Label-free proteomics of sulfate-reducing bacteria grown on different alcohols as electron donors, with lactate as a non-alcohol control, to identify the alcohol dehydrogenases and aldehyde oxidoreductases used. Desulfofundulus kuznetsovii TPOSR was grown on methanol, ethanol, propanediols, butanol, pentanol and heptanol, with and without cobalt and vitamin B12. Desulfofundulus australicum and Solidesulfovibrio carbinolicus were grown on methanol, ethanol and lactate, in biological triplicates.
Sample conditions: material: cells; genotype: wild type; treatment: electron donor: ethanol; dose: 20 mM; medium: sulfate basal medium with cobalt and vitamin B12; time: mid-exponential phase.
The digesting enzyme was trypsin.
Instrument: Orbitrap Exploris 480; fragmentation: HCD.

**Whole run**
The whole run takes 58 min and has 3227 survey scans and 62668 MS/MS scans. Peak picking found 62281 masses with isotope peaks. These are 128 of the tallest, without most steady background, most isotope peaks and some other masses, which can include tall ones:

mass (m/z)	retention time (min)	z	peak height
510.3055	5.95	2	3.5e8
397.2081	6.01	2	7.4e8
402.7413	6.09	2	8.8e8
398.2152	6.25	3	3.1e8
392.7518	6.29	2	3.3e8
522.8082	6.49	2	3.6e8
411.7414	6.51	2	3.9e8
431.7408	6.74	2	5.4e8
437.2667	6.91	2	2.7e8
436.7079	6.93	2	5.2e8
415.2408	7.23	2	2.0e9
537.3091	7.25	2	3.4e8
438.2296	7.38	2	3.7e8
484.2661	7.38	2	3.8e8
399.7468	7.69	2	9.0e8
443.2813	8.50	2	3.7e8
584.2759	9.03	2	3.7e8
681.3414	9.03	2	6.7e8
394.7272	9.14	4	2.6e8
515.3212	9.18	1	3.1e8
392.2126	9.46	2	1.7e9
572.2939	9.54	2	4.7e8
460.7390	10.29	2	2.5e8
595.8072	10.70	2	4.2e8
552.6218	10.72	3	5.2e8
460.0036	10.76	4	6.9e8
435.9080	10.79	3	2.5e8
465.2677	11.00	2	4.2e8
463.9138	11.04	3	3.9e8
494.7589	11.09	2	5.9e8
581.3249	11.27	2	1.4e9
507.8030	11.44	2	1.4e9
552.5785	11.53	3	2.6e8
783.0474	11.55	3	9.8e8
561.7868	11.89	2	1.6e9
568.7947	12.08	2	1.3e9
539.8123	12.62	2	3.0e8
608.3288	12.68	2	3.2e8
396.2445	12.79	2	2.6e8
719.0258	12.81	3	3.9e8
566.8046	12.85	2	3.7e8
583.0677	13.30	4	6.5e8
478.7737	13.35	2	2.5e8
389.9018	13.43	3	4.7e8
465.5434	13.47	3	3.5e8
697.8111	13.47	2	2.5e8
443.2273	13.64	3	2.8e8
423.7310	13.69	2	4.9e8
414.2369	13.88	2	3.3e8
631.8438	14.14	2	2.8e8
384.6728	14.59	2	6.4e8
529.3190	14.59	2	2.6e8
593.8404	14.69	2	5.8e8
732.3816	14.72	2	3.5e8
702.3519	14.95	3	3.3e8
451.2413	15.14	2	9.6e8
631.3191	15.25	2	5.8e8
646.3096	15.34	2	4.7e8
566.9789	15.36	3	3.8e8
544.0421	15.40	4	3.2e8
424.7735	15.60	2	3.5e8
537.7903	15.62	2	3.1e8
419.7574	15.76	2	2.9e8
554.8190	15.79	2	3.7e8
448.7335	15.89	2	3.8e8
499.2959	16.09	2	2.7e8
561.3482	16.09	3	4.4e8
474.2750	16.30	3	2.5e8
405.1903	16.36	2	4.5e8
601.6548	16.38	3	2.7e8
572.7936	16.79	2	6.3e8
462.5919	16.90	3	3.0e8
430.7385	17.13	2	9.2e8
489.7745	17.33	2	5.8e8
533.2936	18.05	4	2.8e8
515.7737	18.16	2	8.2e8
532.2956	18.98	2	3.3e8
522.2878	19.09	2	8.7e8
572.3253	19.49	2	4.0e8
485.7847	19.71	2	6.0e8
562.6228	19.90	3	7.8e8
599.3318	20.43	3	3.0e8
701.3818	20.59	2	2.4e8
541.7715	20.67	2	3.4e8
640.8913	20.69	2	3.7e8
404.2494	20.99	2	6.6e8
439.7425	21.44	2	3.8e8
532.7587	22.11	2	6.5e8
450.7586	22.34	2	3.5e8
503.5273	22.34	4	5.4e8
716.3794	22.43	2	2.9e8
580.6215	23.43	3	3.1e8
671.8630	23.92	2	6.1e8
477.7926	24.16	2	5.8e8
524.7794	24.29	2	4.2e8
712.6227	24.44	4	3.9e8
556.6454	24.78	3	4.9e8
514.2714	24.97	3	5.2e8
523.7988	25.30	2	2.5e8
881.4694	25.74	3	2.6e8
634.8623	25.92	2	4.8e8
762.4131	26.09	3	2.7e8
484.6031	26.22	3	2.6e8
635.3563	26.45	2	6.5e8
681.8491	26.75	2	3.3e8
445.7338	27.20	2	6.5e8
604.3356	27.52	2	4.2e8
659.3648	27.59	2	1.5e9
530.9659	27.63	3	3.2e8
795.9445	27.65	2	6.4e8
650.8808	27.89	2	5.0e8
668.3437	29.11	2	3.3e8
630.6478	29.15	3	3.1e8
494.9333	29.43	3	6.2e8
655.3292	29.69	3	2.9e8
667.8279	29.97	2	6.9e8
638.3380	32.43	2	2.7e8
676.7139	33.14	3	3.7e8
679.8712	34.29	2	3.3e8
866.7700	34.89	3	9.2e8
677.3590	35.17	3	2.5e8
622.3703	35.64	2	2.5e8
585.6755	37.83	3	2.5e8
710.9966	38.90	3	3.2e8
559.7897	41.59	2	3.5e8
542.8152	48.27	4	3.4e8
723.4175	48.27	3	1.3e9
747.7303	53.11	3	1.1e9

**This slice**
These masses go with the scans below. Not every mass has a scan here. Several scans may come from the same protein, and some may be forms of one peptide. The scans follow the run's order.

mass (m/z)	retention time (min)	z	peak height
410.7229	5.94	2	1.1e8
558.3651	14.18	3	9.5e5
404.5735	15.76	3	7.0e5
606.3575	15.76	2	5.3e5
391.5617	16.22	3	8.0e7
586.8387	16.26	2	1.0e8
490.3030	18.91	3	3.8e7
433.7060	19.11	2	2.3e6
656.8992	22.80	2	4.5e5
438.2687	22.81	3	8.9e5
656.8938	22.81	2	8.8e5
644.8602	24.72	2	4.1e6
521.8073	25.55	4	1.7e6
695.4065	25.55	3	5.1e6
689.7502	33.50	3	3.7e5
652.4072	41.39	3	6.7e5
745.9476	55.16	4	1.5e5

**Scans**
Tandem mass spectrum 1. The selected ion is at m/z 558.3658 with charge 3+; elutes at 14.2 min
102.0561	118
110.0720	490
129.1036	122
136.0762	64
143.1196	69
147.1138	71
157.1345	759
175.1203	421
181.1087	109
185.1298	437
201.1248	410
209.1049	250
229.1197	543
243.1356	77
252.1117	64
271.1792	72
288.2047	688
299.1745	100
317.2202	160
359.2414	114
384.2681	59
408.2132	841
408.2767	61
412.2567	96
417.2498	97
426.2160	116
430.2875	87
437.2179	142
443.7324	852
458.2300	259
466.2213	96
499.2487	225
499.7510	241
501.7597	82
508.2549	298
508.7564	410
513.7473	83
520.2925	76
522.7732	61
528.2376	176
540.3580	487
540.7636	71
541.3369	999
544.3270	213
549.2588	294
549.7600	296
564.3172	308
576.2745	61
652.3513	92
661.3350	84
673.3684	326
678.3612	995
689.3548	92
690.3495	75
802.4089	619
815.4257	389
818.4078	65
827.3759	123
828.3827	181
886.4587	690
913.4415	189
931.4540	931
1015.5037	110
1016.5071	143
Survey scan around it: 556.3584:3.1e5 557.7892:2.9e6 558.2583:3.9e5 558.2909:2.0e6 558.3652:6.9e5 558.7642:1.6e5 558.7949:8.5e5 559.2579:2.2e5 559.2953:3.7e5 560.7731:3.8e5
Peptide call: not identified

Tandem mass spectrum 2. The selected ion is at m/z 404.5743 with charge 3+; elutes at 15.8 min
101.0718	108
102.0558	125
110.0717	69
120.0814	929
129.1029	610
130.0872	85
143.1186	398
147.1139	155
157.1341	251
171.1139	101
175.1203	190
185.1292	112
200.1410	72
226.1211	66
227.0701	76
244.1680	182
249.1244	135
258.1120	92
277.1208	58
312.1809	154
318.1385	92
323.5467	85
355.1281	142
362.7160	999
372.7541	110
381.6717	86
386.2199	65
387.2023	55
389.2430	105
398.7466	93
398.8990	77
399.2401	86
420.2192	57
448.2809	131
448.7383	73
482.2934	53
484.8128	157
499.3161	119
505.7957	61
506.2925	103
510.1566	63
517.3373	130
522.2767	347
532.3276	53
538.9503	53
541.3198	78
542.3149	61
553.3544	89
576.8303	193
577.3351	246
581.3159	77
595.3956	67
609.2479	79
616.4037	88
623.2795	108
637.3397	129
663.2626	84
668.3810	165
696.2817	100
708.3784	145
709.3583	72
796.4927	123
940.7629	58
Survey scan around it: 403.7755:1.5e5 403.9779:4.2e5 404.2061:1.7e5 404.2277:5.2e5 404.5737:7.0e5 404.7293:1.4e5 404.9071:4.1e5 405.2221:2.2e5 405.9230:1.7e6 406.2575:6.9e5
Peptide call: [Gln->pyro-Glu]-QDQIKVKLEK - 90%
From: ATP synthase subunit delta (atpH, A0A4V0YR96, Solidesulfovibrio carbinolicus)
Ion assignments: {"Imm-Q": 101.0718, "Imm-E": 102.0558, "y1-H2O": 129.1029, "y1-NH3": 130.0872, "y1": 147.1139, "b2": 227.0701, "b3": 355.1281, "y6(2+)": 372.7541, "y3": 389.2430, "prec-NH3(3+)": 398.8990, "y8-NH3(2+)": 484.8128, "y4": 517.3373, "y5": 616.4037}

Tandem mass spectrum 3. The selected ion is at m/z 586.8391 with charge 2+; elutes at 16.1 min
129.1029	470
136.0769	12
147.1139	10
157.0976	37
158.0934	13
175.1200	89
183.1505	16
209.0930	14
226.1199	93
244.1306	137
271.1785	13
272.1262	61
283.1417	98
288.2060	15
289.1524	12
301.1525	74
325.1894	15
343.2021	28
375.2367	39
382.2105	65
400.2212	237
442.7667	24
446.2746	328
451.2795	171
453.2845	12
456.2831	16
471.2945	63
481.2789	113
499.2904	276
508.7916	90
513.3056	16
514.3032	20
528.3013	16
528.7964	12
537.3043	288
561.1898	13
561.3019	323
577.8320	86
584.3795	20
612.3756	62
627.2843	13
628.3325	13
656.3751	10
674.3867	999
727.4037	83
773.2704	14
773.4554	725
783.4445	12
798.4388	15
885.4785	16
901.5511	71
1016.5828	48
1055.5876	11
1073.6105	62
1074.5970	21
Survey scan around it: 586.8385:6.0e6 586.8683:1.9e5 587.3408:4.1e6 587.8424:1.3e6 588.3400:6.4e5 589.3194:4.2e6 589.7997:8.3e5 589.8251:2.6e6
Peptide call: VGDKVLDASLR - 99%
From: ATP synthase subunit delta (atpH, A0A4V0YR96, Solidesulfovibrio carbinolicus)
Ion assignments: {"a2": 129.1029, "b2": 157.0976, "y1-NH3": 158.0934, "y1": 175.1200, "a3": 244.1306, "y2-NH3": 271.1785, "b3": 272.1262, "y2": 288.2060, "GDK internal": 301.1525, "DKV internal": 343.2021, "y3": 375.2367, "b4-H2O": 382.2105, "b4": 400.2212, "y8-NH3(2+)": 442.7667, "y4": 446.2746, "y8(2+)": 451.2795, "DKVL internal": 456.2831, "a5": 471.2945, "b5-H2O": 481.2789, "b5": 499.2904, "y9(2+)": 508.7916, "y10-H2O(2+)": 528.3013, "y10-NH3(2+)": 528.7964, "y10(2+)": 537.3043, "y5": 561.3019, "prec-H2O(2+)": 577.8320, "a6": 584.3795, "b6": 612.3756, "y6-H2O": 656.3751, "y6": 674.3867, "b7": 727.4037, "y7": 773.4554, "b8": 798.4388, "b9": 885.4785, "y8": 901.5511, "y9": 1016.5828, "y10-H2O": 1055.5876, "y10": 1073.6105}

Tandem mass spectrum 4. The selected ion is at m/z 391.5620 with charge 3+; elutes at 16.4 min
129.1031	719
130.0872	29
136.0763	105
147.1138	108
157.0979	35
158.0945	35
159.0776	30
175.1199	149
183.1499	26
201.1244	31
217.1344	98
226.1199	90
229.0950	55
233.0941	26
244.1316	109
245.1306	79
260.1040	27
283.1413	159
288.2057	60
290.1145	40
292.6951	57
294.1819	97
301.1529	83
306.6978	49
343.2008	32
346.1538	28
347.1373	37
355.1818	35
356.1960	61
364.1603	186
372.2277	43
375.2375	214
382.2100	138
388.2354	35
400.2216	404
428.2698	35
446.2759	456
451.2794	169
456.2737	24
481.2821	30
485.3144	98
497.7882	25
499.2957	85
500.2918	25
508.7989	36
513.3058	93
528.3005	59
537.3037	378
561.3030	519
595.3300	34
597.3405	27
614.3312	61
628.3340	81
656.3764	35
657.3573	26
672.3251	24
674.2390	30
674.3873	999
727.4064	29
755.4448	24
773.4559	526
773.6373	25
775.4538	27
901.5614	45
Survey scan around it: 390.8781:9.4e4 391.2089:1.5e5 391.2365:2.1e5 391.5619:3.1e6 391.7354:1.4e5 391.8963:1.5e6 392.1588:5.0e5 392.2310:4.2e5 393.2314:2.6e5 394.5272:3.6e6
The same neutral mass as scan 3, at another charge and at about the same time. Recurring here: that scan's y4, y5, y6, y7, y8, y8(2+), y9(2+) and y10(2+).
Peptide call: VGDKVLDASLR - 99%
From: ATP synthase subunit delta (atpH, A0A4V0YR96, Solidesulfovibrio carbinolicus)
Ion assignments: {"a2": 129.1031, "b2": 157.0979, "y1-NH3": 158.0945, "AS internal": 159.0776, "y1": 175.1199, "SL internal": 201.1244, "a3": 244.1316, "y2": 288.2057, "GDK internal": 301.1529, "DKV internal": 343.2008, "a4": 372.2277, "y3": 375.2375, "b4-H2O": 382.2100, "b4": 400.2216, "y4-H2O": 428.2698, "y4": 446.2759, "y8(2+)": 451.2794, "b5-H2O": 481.2821, "b5": 499.2957, "y9(2+)": 508.7989, "y10-H2O(2+)": 528.3005, "y10(2+)": 537.3037, "y5": 561.3030, "y6-H2O": 656.3764, "y6-NH3": 657.3573, "y6": 674.3873, "b7": 727.4064, "y7-H2O": 755.4448, "y7": 773.4559, "y8": 901.5614}

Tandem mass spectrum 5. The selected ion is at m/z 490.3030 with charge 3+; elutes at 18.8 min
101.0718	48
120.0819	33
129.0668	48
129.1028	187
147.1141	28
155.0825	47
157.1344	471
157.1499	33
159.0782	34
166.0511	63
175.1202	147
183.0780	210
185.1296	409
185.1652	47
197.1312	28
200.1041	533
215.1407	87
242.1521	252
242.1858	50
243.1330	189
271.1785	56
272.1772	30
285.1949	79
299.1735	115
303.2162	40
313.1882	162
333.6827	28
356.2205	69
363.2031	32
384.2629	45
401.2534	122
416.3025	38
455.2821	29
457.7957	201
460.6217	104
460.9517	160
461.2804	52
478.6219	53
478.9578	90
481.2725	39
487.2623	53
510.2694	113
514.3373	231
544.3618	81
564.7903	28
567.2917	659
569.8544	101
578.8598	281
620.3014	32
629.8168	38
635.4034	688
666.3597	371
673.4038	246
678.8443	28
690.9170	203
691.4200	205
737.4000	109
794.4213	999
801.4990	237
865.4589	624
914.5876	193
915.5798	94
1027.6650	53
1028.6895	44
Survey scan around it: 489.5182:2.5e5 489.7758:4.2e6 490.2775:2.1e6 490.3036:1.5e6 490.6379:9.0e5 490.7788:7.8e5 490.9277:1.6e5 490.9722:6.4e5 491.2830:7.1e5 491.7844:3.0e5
Peptide call: AQLEILKEQIKR - 99%
From: ATP synthase subunit delta (atpH, A0A4V0YR96, Solidesulfovibrio carbinolicus)
Ion assignments: {"Imm-Q": 101.0718, "y1": 175.1202, "b2-NH3": 183.0780, "b2": 200.1041, "a3": 285.1949, "y2": 303.2162, "b3": 313.1882, "LEI internal": 356.2205, "y6(2+)": 401.2534, "y3": 416.3025, "y7(2+)": 457.7957, "y8(2+)": 514.3373, "y4": 544.3618, "y9-H2O(2+)": 569.8544, "y9(2+)": 578.8598, "y10(2+)": 635.4034, "y5": 673.4038, "y11-NH3(2+)": 690.9170, "y11-NH3(2+) iso1": 691.4200, "y6": 801.4990, "y7": 914.5876, "y8": 1027.6650}
Looks chimeric with: IAGAVGFSTR, charge 2, m/z 489.77; its peaks: b2 185.1296, b3 242.1521, y3 363.2031, y4 510.2694, y5 567.2917, y6 666.3597, y7 737.4000, y8 794.4213, y9 865.4589

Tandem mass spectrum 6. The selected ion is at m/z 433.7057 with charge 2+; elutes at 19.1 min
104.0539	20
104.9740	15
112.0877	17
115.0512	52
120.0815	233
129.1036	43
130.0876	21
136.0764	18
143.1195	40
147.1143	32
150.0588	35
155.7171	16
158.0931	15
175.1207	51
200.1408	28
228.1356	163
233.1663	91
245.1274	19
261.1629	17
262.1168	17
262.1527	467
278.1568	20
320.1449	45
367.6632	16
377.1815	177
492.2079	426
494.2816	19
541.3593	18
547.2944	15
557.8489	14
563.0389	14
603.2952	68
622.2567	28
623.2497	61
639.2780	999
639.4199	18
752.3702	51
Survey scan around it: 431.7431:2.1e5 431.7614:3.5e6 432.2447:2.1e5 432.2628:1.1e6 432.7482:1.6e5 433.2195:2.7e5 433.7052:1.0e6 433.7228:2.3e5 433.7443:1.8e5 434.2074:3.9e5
Peptide call: GGLFDDSR - 99%
From: NAD(P)-dependent oxidoreductase (C3Y92_02670, A0A4P6HK35, Solidesulfovibrio carbinolicus)
Ion assignments: {"Imm-R-NH3": 112.0877, "b2": 115.0512, "Imm-F": 120.0815, "y1-NH3": 158.0931, "y1": 175.1207, "a3": 200.1408, "b3": 228.1356, "LF-CO internal": 233.1663, "y2-NH3": 245.1274, "LF internal": 261.1629, "y2": 262.1527, "y5(2+)": 320.1449, "y3": 377.1815, "y4": 492.2079, "y5-NH3": 622.2567, "y5": 639.2780, "y6": 752.3702}

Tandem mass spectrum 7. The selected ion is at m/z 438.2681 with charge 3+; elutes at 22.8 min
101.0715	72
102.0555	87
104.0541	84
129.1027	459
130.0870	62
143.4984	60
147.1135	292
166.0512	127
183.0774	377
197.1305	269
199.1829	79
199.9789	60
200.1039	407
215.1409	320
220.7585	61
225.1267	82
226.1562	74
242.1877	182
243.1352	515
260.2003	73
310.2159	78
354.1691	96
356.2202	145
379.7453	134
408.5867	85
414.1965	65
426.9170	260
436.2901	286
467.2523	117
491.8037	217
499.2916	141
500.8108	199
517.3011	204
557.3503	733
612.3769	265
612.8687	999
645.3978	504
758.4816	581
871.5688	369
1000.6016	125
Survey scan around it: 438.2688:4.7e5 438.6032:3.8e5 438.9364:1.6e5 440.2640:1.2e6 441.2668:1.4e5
Compared with scan 5, this peptide measures about 156.10 Da lighter. Shared peaks include that scan's b2. Shifted by that mass: that scan's y2 to 147.1135 (y1 here), y3 to 260.2003 (y2 here), y5 to 517.3011 (y4 here), y6 to 645.3978 (y5 here), y7 to 758.4816 (y6 here).
Peptide call: AQLEILKEQIK - 99%
From: ATP synthase subunit delta (atpH, A0A4V0YR96, Solidesulfovibrio carbinolicus)
Ion assignments: {"Imm-Q": 101.0715, "Imm-E": 102.0555, "y1-H2O": 129.1027, "y1-NH3": 130.0870, "y1": 147.1135, "b2-NH3": 183.0774, "b2": 200.1039, "LE-CO internal": 215.1409, "LE-H2O internal": 225.1267, "y2-H2O": 242.1877, "LE internal": 243.1352, "y2": 260.2003, "LEI internal": 356.2202, "y6(2+)": 379.7453, "y7(2+)": 436.2901, "y8-H2O(2+)": 491.8037, "y4-H2O": 499.2916, "y8(2+)": 500.8108, "y4": 517.3011, "y9(2+)": 557.3503, "y10-H2O(2+)": 612.3769, "y10-NH3(2+)": 612.8687, "y5": 645.3978, "y6": 758.4816, "y7": 871.5688, "y8": 1000.6016}

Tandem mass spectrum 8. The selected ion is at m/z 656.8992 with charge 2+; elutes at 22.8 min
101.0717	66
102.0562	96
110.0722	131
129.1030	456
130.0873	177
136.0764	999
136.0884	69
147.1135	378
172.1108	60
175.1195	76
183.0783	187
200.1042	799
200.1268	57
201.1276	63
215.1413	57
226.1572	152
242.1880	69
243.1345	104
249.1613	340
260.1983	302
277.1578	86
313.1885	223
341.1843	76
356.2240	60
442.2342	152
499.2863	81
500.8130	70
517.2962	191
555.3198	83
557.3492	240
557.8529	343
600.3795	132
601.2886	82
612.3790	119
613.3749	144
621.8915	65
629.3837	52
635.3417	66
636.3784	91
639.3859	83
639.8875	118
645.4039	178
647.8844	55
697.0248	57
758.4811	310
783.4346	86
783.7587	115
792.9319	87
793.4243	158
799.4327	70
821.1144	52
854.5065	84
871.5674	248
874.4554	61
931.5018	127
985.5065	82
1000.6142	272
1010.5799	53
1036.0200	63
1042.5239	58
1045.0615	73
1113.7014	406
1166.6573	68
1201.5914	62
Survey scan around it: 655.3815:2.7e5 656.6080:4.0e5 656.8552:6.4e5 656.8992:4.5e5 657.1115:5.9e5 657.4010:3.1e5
Same neutral mass as scan 7, at another charge and at about the same time. The peaks in common include scan 7's y2, y4, y5, y6, y7, y8, y8(2+) and y9(2+).
Peptide call: AQLEILKEQIK - 99%
From: ATP synthase subunit delta (atpH, A0A4V0YR96, Solidesulfovibrio carbinolicus)
Ion assignments: {"Imm-Q": 101.0717, "Imm-E": 102.0562, "y1-H2O": 129.1030, "y1-NH3": 130.0873, "y1": 147.1135, "a2": 172.1108, "b2-NH3": 183.0783, "b2": 200.1042, "LE-CO internal": 215.1413, "y2-H2O": 242.1880, "LE internal": 243.1345, "y2": 260.1983, "b3": 313.1885, "b4": 442.2342, "y4-H2O": 499.2863, "y8(2+)": 500.8130, "y4": 517.2962, "b5": 555.3198, "y9(2+)": 557.3492, "y10-H2O(2+)": 612.3790, "y5": 645.4039, "prec-H2O(2+)": 647.8844, "y6": 758.4811, "y7": 871.5674, "y8": 1000.6142, "y9": 1113.7014, "b10": 1166.6573}

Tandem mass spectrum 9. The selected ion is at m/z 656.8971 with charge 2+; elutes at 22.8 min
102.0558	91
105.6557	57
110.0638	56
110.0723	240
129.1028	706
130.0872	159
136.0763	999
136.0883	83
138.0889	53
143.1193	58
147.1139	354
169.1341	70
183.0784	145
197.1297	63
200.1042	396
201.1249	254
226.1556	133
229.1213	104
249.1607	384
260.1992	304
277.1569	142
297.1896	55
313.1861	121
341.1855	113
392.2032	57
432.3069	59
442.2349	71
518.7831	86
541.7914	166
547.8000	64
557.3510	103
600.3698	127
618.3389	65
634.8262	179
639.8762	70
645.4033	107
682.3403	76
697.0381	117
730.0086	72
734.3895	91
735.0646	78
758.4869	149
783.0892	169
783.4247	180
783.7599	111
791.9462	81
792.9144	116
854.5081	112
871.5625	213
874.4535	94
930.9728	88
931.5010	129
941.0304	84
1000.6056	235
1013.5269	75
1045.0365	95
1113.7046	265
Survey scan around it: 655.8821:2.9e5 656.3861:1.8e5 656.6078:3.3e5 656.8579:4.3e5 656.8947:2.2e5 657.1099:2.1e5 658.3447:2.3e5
Same neutral mass as scan 7, at another charge and at about the same time. The peaks in common include scan 7's b2, y1, y2, y5, y6, y7, y8 and y9(2+).
Peptide call: AQLEILKEQIK - 99%
From: ATP synthase subunit delta (atpH, A0A4V0YR96, Solidesulfovibrio carbinolicus)
Ion assignments: {"Imm-E": 102.0558, "y1-H2O": 129.1028, "y1-NH3": 130.0872, "y1": 147.1139, "b2-NH3": 183.0784, "b2": 200.1042, "y2": 260.1992, "b3": 313.1861, "b4": 442.2349, "b9-NH3(2+)": 518.7831, "y9(2+)": 557.3510, "y5": 645.4033, "y6": 758.4869, "y7": 871.5625, "y8": 1000.6056, "y9": 1113.7046}

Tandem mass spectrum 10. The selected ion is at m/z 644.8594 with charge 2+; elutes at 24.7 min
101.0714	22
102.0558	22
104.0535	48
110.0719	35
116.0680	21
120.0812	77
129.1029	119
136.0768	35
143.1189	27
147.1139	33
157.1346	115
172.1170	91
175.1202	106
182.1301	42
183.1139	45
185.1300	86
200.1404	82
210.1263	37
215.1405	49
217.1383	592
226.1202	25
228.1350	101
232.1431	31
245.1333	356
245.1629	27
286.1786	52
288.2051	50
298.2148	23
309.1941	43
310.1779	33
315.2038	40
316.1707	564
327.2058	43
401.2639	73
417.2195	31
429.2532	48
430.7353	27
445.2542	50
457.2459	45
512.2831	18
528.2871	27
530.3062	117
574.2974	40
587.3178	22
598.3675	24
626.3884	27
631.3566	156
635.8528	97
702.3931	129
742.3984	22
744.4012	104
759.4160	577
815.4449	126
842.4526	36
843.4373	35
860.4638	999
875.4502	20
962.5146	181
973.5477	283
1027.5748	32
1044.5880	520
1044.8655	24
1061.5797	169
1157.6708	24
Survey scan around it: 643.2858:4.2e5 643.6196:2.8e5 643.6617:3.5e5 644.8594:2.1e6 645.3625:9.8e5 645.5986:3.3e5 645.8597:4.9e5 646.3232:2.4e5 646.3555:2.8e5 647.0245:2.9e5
Peptide call: MIAITGATGQLGR - 99%
From: NAD(P)-dependent oxidoreductase (C3Y92_02670, A0A4P6HK35, Solidesulfovibrio carbinolicus)
Ion assignments: {"Imm-Q": 101.0714, "Imm-M": 104.0535, "IA-CO internal": 157.1346, "y1": 175.1202, "IA internal": 185.1300, "IT internal": 215.1405, "a2": 217.1383, "y2": 232.1431, "b2": 245.1333, "AIT internal": 286.1786, "IAI internal": 298.2148, "b3": 316.1707, "a4": 401.2639, "b4": 429.2532, "y9(2+)": 430.7353, "b5": 530.3062, "y6": 631.3566, "prec-H2O(2+)": 635.8528, "y7": 702.3931, "b8": 759.4160, "y9-H2O": 842.4526, "y9-NH3": 843.4373, "y9": 860.4638, "y10": 973.5477, "y11": 1044.5880, "y12": 1157.6708}

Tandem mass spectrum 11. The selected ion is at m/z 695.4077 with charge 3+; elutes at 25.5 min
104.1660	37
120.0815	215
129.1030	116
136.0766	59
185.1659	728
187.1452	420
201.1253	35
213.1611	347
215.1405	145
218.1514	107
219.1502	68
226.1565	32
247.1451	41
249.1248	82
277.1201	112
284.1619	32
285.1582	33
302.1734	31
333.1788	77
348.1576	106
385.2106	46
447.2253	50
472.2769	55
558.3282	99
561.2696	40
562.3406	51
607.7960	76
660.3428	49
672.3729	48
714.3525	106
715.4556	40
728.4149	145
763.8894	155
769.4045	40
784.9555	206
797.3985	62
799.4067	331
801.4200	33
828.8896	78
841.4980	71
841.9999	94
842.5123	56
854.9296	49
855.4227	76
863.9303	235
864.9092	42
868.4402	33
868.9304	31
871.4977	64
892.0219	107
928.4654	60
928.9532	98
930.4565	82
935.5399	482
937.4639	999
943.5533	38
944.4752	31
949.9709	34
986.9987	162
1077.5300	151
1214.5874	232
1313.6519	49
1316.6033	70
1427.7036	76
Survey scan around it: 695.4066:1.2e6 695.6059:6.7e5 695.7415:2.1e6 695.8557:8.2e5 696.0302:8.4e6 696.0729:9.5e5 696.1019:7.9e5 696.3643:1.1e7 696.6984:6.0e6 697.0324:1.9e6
Peptide call: TLSTLIGRPTTPMAEVIRK - 90%
From: NAD(P)-dependent oxidoreductase (C3Y92_02670, A0A4P6HK35, Solidesulfovibrio carbinolicus)
Ion assignments: {"y1-H2O": 129.1030, "a2": 187.1452, "b2": 215.1405, "b3-H2O": 284.1619, "b3": 302.1734, "b4-H2O": 385.2106, "y8(2+)": 472.2769, "y6": 715.4556, "y13(2+)": 728.4149, "y14(2+)": 784.9555, "y15(2+)": 841.4980, "y15(2+) iso1": 841.9999, "b8": 842.5123, "y16(2+)": 892.0219, "y17(2+)": 935.5399, "y8": 943.5533}
Looks chimeric with: IVFEAVNVHFEENPKDAK, charge 3, m/z 696.03; its peaks: b2 213.1611, y2 218.1514, y3 333.1788, y5 558.3282, y6 672.3729, y7 801.4200, y8 930.4565, y9 1077.5300, y10 1214.5874, y11 1313.6519, y12 1427.7036

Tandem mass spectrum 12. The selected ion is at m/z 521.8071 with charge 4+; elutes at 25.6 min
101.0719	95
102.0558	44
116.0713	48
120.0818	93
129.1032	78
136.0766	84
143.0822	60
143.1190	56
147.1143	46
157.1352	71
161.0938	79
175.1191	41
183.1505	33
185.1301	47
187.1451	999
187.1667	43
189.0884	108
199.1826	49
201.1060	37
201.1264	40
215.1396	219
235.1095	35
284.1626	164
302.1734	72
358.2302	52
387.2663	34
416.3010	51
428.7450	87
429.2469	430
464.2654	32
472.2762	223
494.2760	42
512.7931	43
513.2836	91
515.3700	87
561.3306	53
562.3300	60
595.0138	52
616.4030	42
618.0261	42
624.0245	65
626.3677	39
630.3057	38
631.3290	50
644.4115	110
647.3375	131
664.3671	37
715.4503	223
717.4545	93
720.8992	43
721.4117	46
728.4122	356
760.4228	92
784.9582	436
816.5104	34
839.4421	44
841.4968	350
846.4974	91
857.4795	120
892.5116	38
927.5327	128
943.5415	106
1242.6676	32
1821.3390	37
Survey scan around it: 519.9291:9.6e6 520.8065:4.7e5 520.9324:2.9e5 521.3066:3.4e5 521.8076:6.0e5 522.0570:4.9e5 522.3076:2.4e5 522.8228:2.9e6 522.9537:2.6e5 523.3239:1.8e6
The same neutral mass as scan 11, at another charge and at about the same time. Shared peaks include that scan's b2, b3, y6, y8, y8(2+), y13(2+), y14(2+) and y15(2+).
Peptide call: TLSTLIGRPTTPMAEVIRK - 99%
From: NAD(P)-dependent oxidoreductase (C3Y92_02670, A0A4P6HK35, Solidesulfovibrio carbinolicus)
Ion assignments: {"Imm-E": 102.0558, "y1-H2O": 129.1032, "y1": 147.1143, "ST-CO internal": 161.0938, "a2": 187.1451, "ST internal": 189.0884, "LS internal": 201.1264, "b2": 215.1396, "b3-H2O": 284.1626, "b3": 302.1734, "y6(2+)": 358.2302, "y3": 416.3010, "y8(2+)": 472.2762, "y4": 515.3700, "y15(3+)": 561.3306, "b11-H2O(2+)": 562.3300, "y16(3+)": 595.0138, "y17(3+)": 624.0245, "y5": 644.4115, "y6": 715.4503, "b14(2+)": 720.8992, "y13(2+)": 728.4122, "y14(2+)": 784.9582, "y15(2+)": 841.4968, "y7": 846.4974, "y8": 943.5415}

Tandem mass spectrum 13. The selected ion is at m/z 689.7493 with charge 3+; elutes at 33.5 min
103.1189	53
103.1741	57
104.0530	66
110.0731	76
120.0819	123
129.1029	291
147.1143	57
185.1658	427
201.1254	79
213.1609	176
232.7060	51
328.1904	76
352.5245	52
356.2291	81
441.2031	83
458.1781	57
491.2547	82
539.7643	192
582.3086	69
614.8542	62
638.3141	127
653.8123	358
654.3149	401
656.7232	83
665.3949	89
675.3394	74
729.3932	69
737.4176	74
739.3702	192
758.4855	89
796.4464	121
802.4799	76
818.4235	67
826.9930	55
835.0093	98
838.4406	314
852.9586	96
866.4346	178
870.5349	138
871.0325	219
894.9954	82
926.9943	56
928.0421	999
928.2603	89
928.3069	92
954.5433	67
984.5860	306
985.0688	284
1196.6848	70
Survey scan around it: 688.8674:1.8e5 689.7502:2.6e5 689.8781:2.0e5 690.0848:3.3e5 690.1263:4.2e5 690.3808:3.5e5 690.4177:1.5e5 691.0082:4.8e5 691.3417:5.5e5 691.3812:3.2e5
Compared with scan 8, this peptide measures about 754.44 Da heavier. The peaks in common include scan 8's y1 and y6. Shifted by that mass: that scan's b2 to 954.5433 (b9 here), b4 to 1196.6848 (b11 here).
Peptide call: VLDASLRAQLEILKEQIK - 90%
From: ATP synthase subunit delta (atpH, A0A4V0YR96, Solidesulfovibrio carbinolicus)
Ion assignments: {"y1-H2O": 129.1029, "y1": 147.1143, "a2": 185.1658, "b2": 213.1609, "b3": 328.1904, "y17(3+)": 656.7232, "y6": 758.4855, "y14(2+)": 835.0093, "y15(2+)": 870.5349, "y15(2+) iso1": 871.0325, "y16(2+)": 928.0421, "b9": 954.5433, "y17(2+)": 984.5860, "b11": 1196.6848}

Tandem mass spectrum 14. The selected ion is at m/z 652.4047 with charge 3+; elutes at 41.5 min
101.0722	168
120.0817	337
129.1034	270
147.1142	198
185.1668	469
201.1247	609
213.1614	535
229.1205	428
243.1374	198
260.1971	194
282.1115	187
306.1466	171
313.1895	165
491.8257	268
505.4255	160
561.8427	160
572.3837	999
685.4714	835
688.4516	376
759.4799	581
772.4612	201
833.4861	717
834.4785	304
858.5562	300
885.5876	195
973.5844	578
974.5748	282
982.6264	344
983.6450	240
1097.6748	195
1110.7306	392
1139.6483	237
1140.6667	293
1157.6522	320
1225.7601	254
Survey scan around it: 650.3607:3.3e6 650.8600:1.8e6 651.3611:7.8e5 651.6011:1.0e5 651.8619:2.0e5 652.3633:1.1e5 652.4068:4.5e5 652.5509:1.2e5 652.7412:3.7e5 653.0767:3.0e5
Peptide call: KLVLSFAVDPSIIGGVVLK - 99%
From: ATP synthase subunit delta (atpH, A0A4V0YR96, Solidesulfovibrio carbinolicus)
Ion assignments: {"Imm-F": 120.0817, "y1-H2O": 129.1034, "y1": 147.1142, "LV-CO internal": 185.1668, "LS internal": 201.1247, "LV internal": 213.1614, "y2": 260.1971, "SFA internal": 306.1466, "GGVV internal": 313.1895, "y10(2+)": 491.8257, "y6": 572.3837, "y7": 685.4714, "b6": 688.4516, "b7": 759.4799, "b8": 858.5562, "y9": 885.5876, "b9": 973.5844, "y10": 982.6264, "y11": 1097.6748, "b11-H2O": 1139.6483, "b11-NH3": 1140.6667, "b11": 1157.6522}

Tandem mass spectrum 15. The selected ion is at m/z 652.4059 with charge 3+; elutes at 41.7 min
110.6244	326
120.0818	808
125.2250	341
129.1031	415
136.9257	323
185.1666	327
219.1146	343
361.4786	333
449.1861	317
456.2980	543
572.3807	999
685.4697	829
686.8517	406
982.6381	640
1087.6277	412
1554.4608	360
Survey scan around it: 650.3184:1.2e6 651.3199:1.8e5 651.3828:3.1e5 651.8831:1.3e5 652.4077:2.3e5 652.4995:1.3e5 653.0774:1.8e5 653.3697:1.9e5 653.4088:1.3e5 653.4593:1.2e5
The same precursor as scan 14 and at about the same time. Shared peaks include that scan's y6, y7 and y10.
Peptide call: KLVLSFAVDPSIIGGVVLK - 60%
From: ATP synthase subunit delta (atpH, A0A4V0YR96, Solidesulfovibrio carbinolicus), if the peptide is right
Ion assignments: {"Imm-F": 120.0818, "y1-H2O": 129.1031, "FA internal": 219.1146, "y6": 572.3807, "y7": 685.4697, "y10": 982.6381}

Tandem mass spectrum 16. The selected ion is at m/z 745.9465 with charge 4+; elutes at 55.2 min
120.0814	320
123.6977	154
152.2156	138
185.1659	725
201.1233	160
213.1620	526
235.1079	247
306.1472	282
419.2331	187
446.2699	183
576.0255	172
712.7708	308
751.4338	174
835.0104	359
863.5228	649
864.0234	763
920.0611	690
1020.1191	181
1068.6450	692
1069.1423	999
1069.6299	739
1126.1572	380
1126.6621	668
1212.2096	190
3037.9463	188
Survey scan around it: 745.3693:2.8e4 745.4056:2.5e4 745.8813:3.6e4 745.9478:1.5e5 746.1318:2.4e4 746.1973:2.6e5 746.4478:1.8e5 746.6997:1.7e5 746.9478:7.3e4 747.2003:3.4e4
Peptide call: LVLSFAVDPSIIGGVVLKVGDKVLDASLR - 90%
From: ATP synthase subunit delta (atpH, A0A4V0YR96, Solidesulfovibrio carbinolicus)
Ion assignments: {"Imm-F": 120.0814, "a2": 185.1659, "LS internal": 201.1233, "b2": 213.1620, "SF internal": 235.1079, "SFA internal": 306.1472, "LSFA internal": 419.2331, "y4": 446.2699, "y21(3+)": 712.7708, "y16(2+)": 835.0104, "y17(2+)": 863.5228, "y17(2+) iso1": 864.0234, "y18(2+)": 920.0611, "y20(2+)": 1020.1191, "y21(2+)": 1068.6450, "y21(2+) iso1": 1069.1423, "y22(2+)": 1126.1572, "y22(2+) iso1": 1126.6621}

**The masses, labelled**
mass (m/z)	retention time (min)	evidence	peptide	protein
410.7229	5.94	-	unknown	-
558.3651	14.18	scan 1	unknown	-
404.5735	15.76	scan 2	[Gln->pyro-Glu]-QDQIKVKLEK	atpH
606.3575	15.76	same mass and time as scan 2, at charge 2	[Gln->pyro-Glu]-QDQIKVKLEK	atpH
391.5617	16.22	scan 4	VGDKVLDASLR	atpH
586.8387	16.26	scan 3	VGDKVLDASLR	atpH
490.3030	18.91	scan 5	AQLEILKEQIKR	atpH
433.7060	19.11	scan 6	GGLFDDSR	NAD(P)-dependent oxidoreductase (A0A4P6HK35)
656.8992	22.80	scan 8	AQLEILKEQIK	atpH
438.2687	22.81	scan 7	AQLEILKEQIK	atpH
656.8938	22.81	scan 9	AQLEILKEQIK	atpH
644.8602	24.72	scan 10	MIAITGATGQLGR	NAD(P)-dependent oxidoreductase (A0A4P6HK35)
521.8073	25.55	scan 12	TLSTLIGRPTTPMAEVIRK	NAD(P)-dependent oxidoreductase (A0A4P6HK35)
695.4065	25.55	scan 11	TLSTLIGRPTTPMAEVIRK	NAD(P)-dependent oxidoreductase (A0A4P6HK35)
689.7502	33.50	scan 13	VLDASLRAQLEILKEQIK	atpH
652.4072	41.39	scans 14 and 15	KLVLSFAVDPSIIGGVVLK	atpH
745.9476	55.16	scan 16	LVLSFAVDPSIIGGVVLKVGDKVLDASLR	atpH

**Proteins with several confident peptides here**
- Scans 2, 3, 4, 5, 7, 8, 9, 13, 14 and 16: 7 peptides of ATP synthase subunit delta (atpH, A0A4V0YR96, Solidesulfovibrio carbinolicus). These scans cover residues 126-135 and 140-181 of its 183 residues. Scan 15 may belong here too.
- Scans 6, 10, 11 and 12: 3 peptides of NAD(P)-dependent oxidoreductase (C3Y92_02670, A0A4P6HK35, Solidesulfovibrio carbinolicus). These scans cover residues 1-13 and 254-280 of its 284 residues.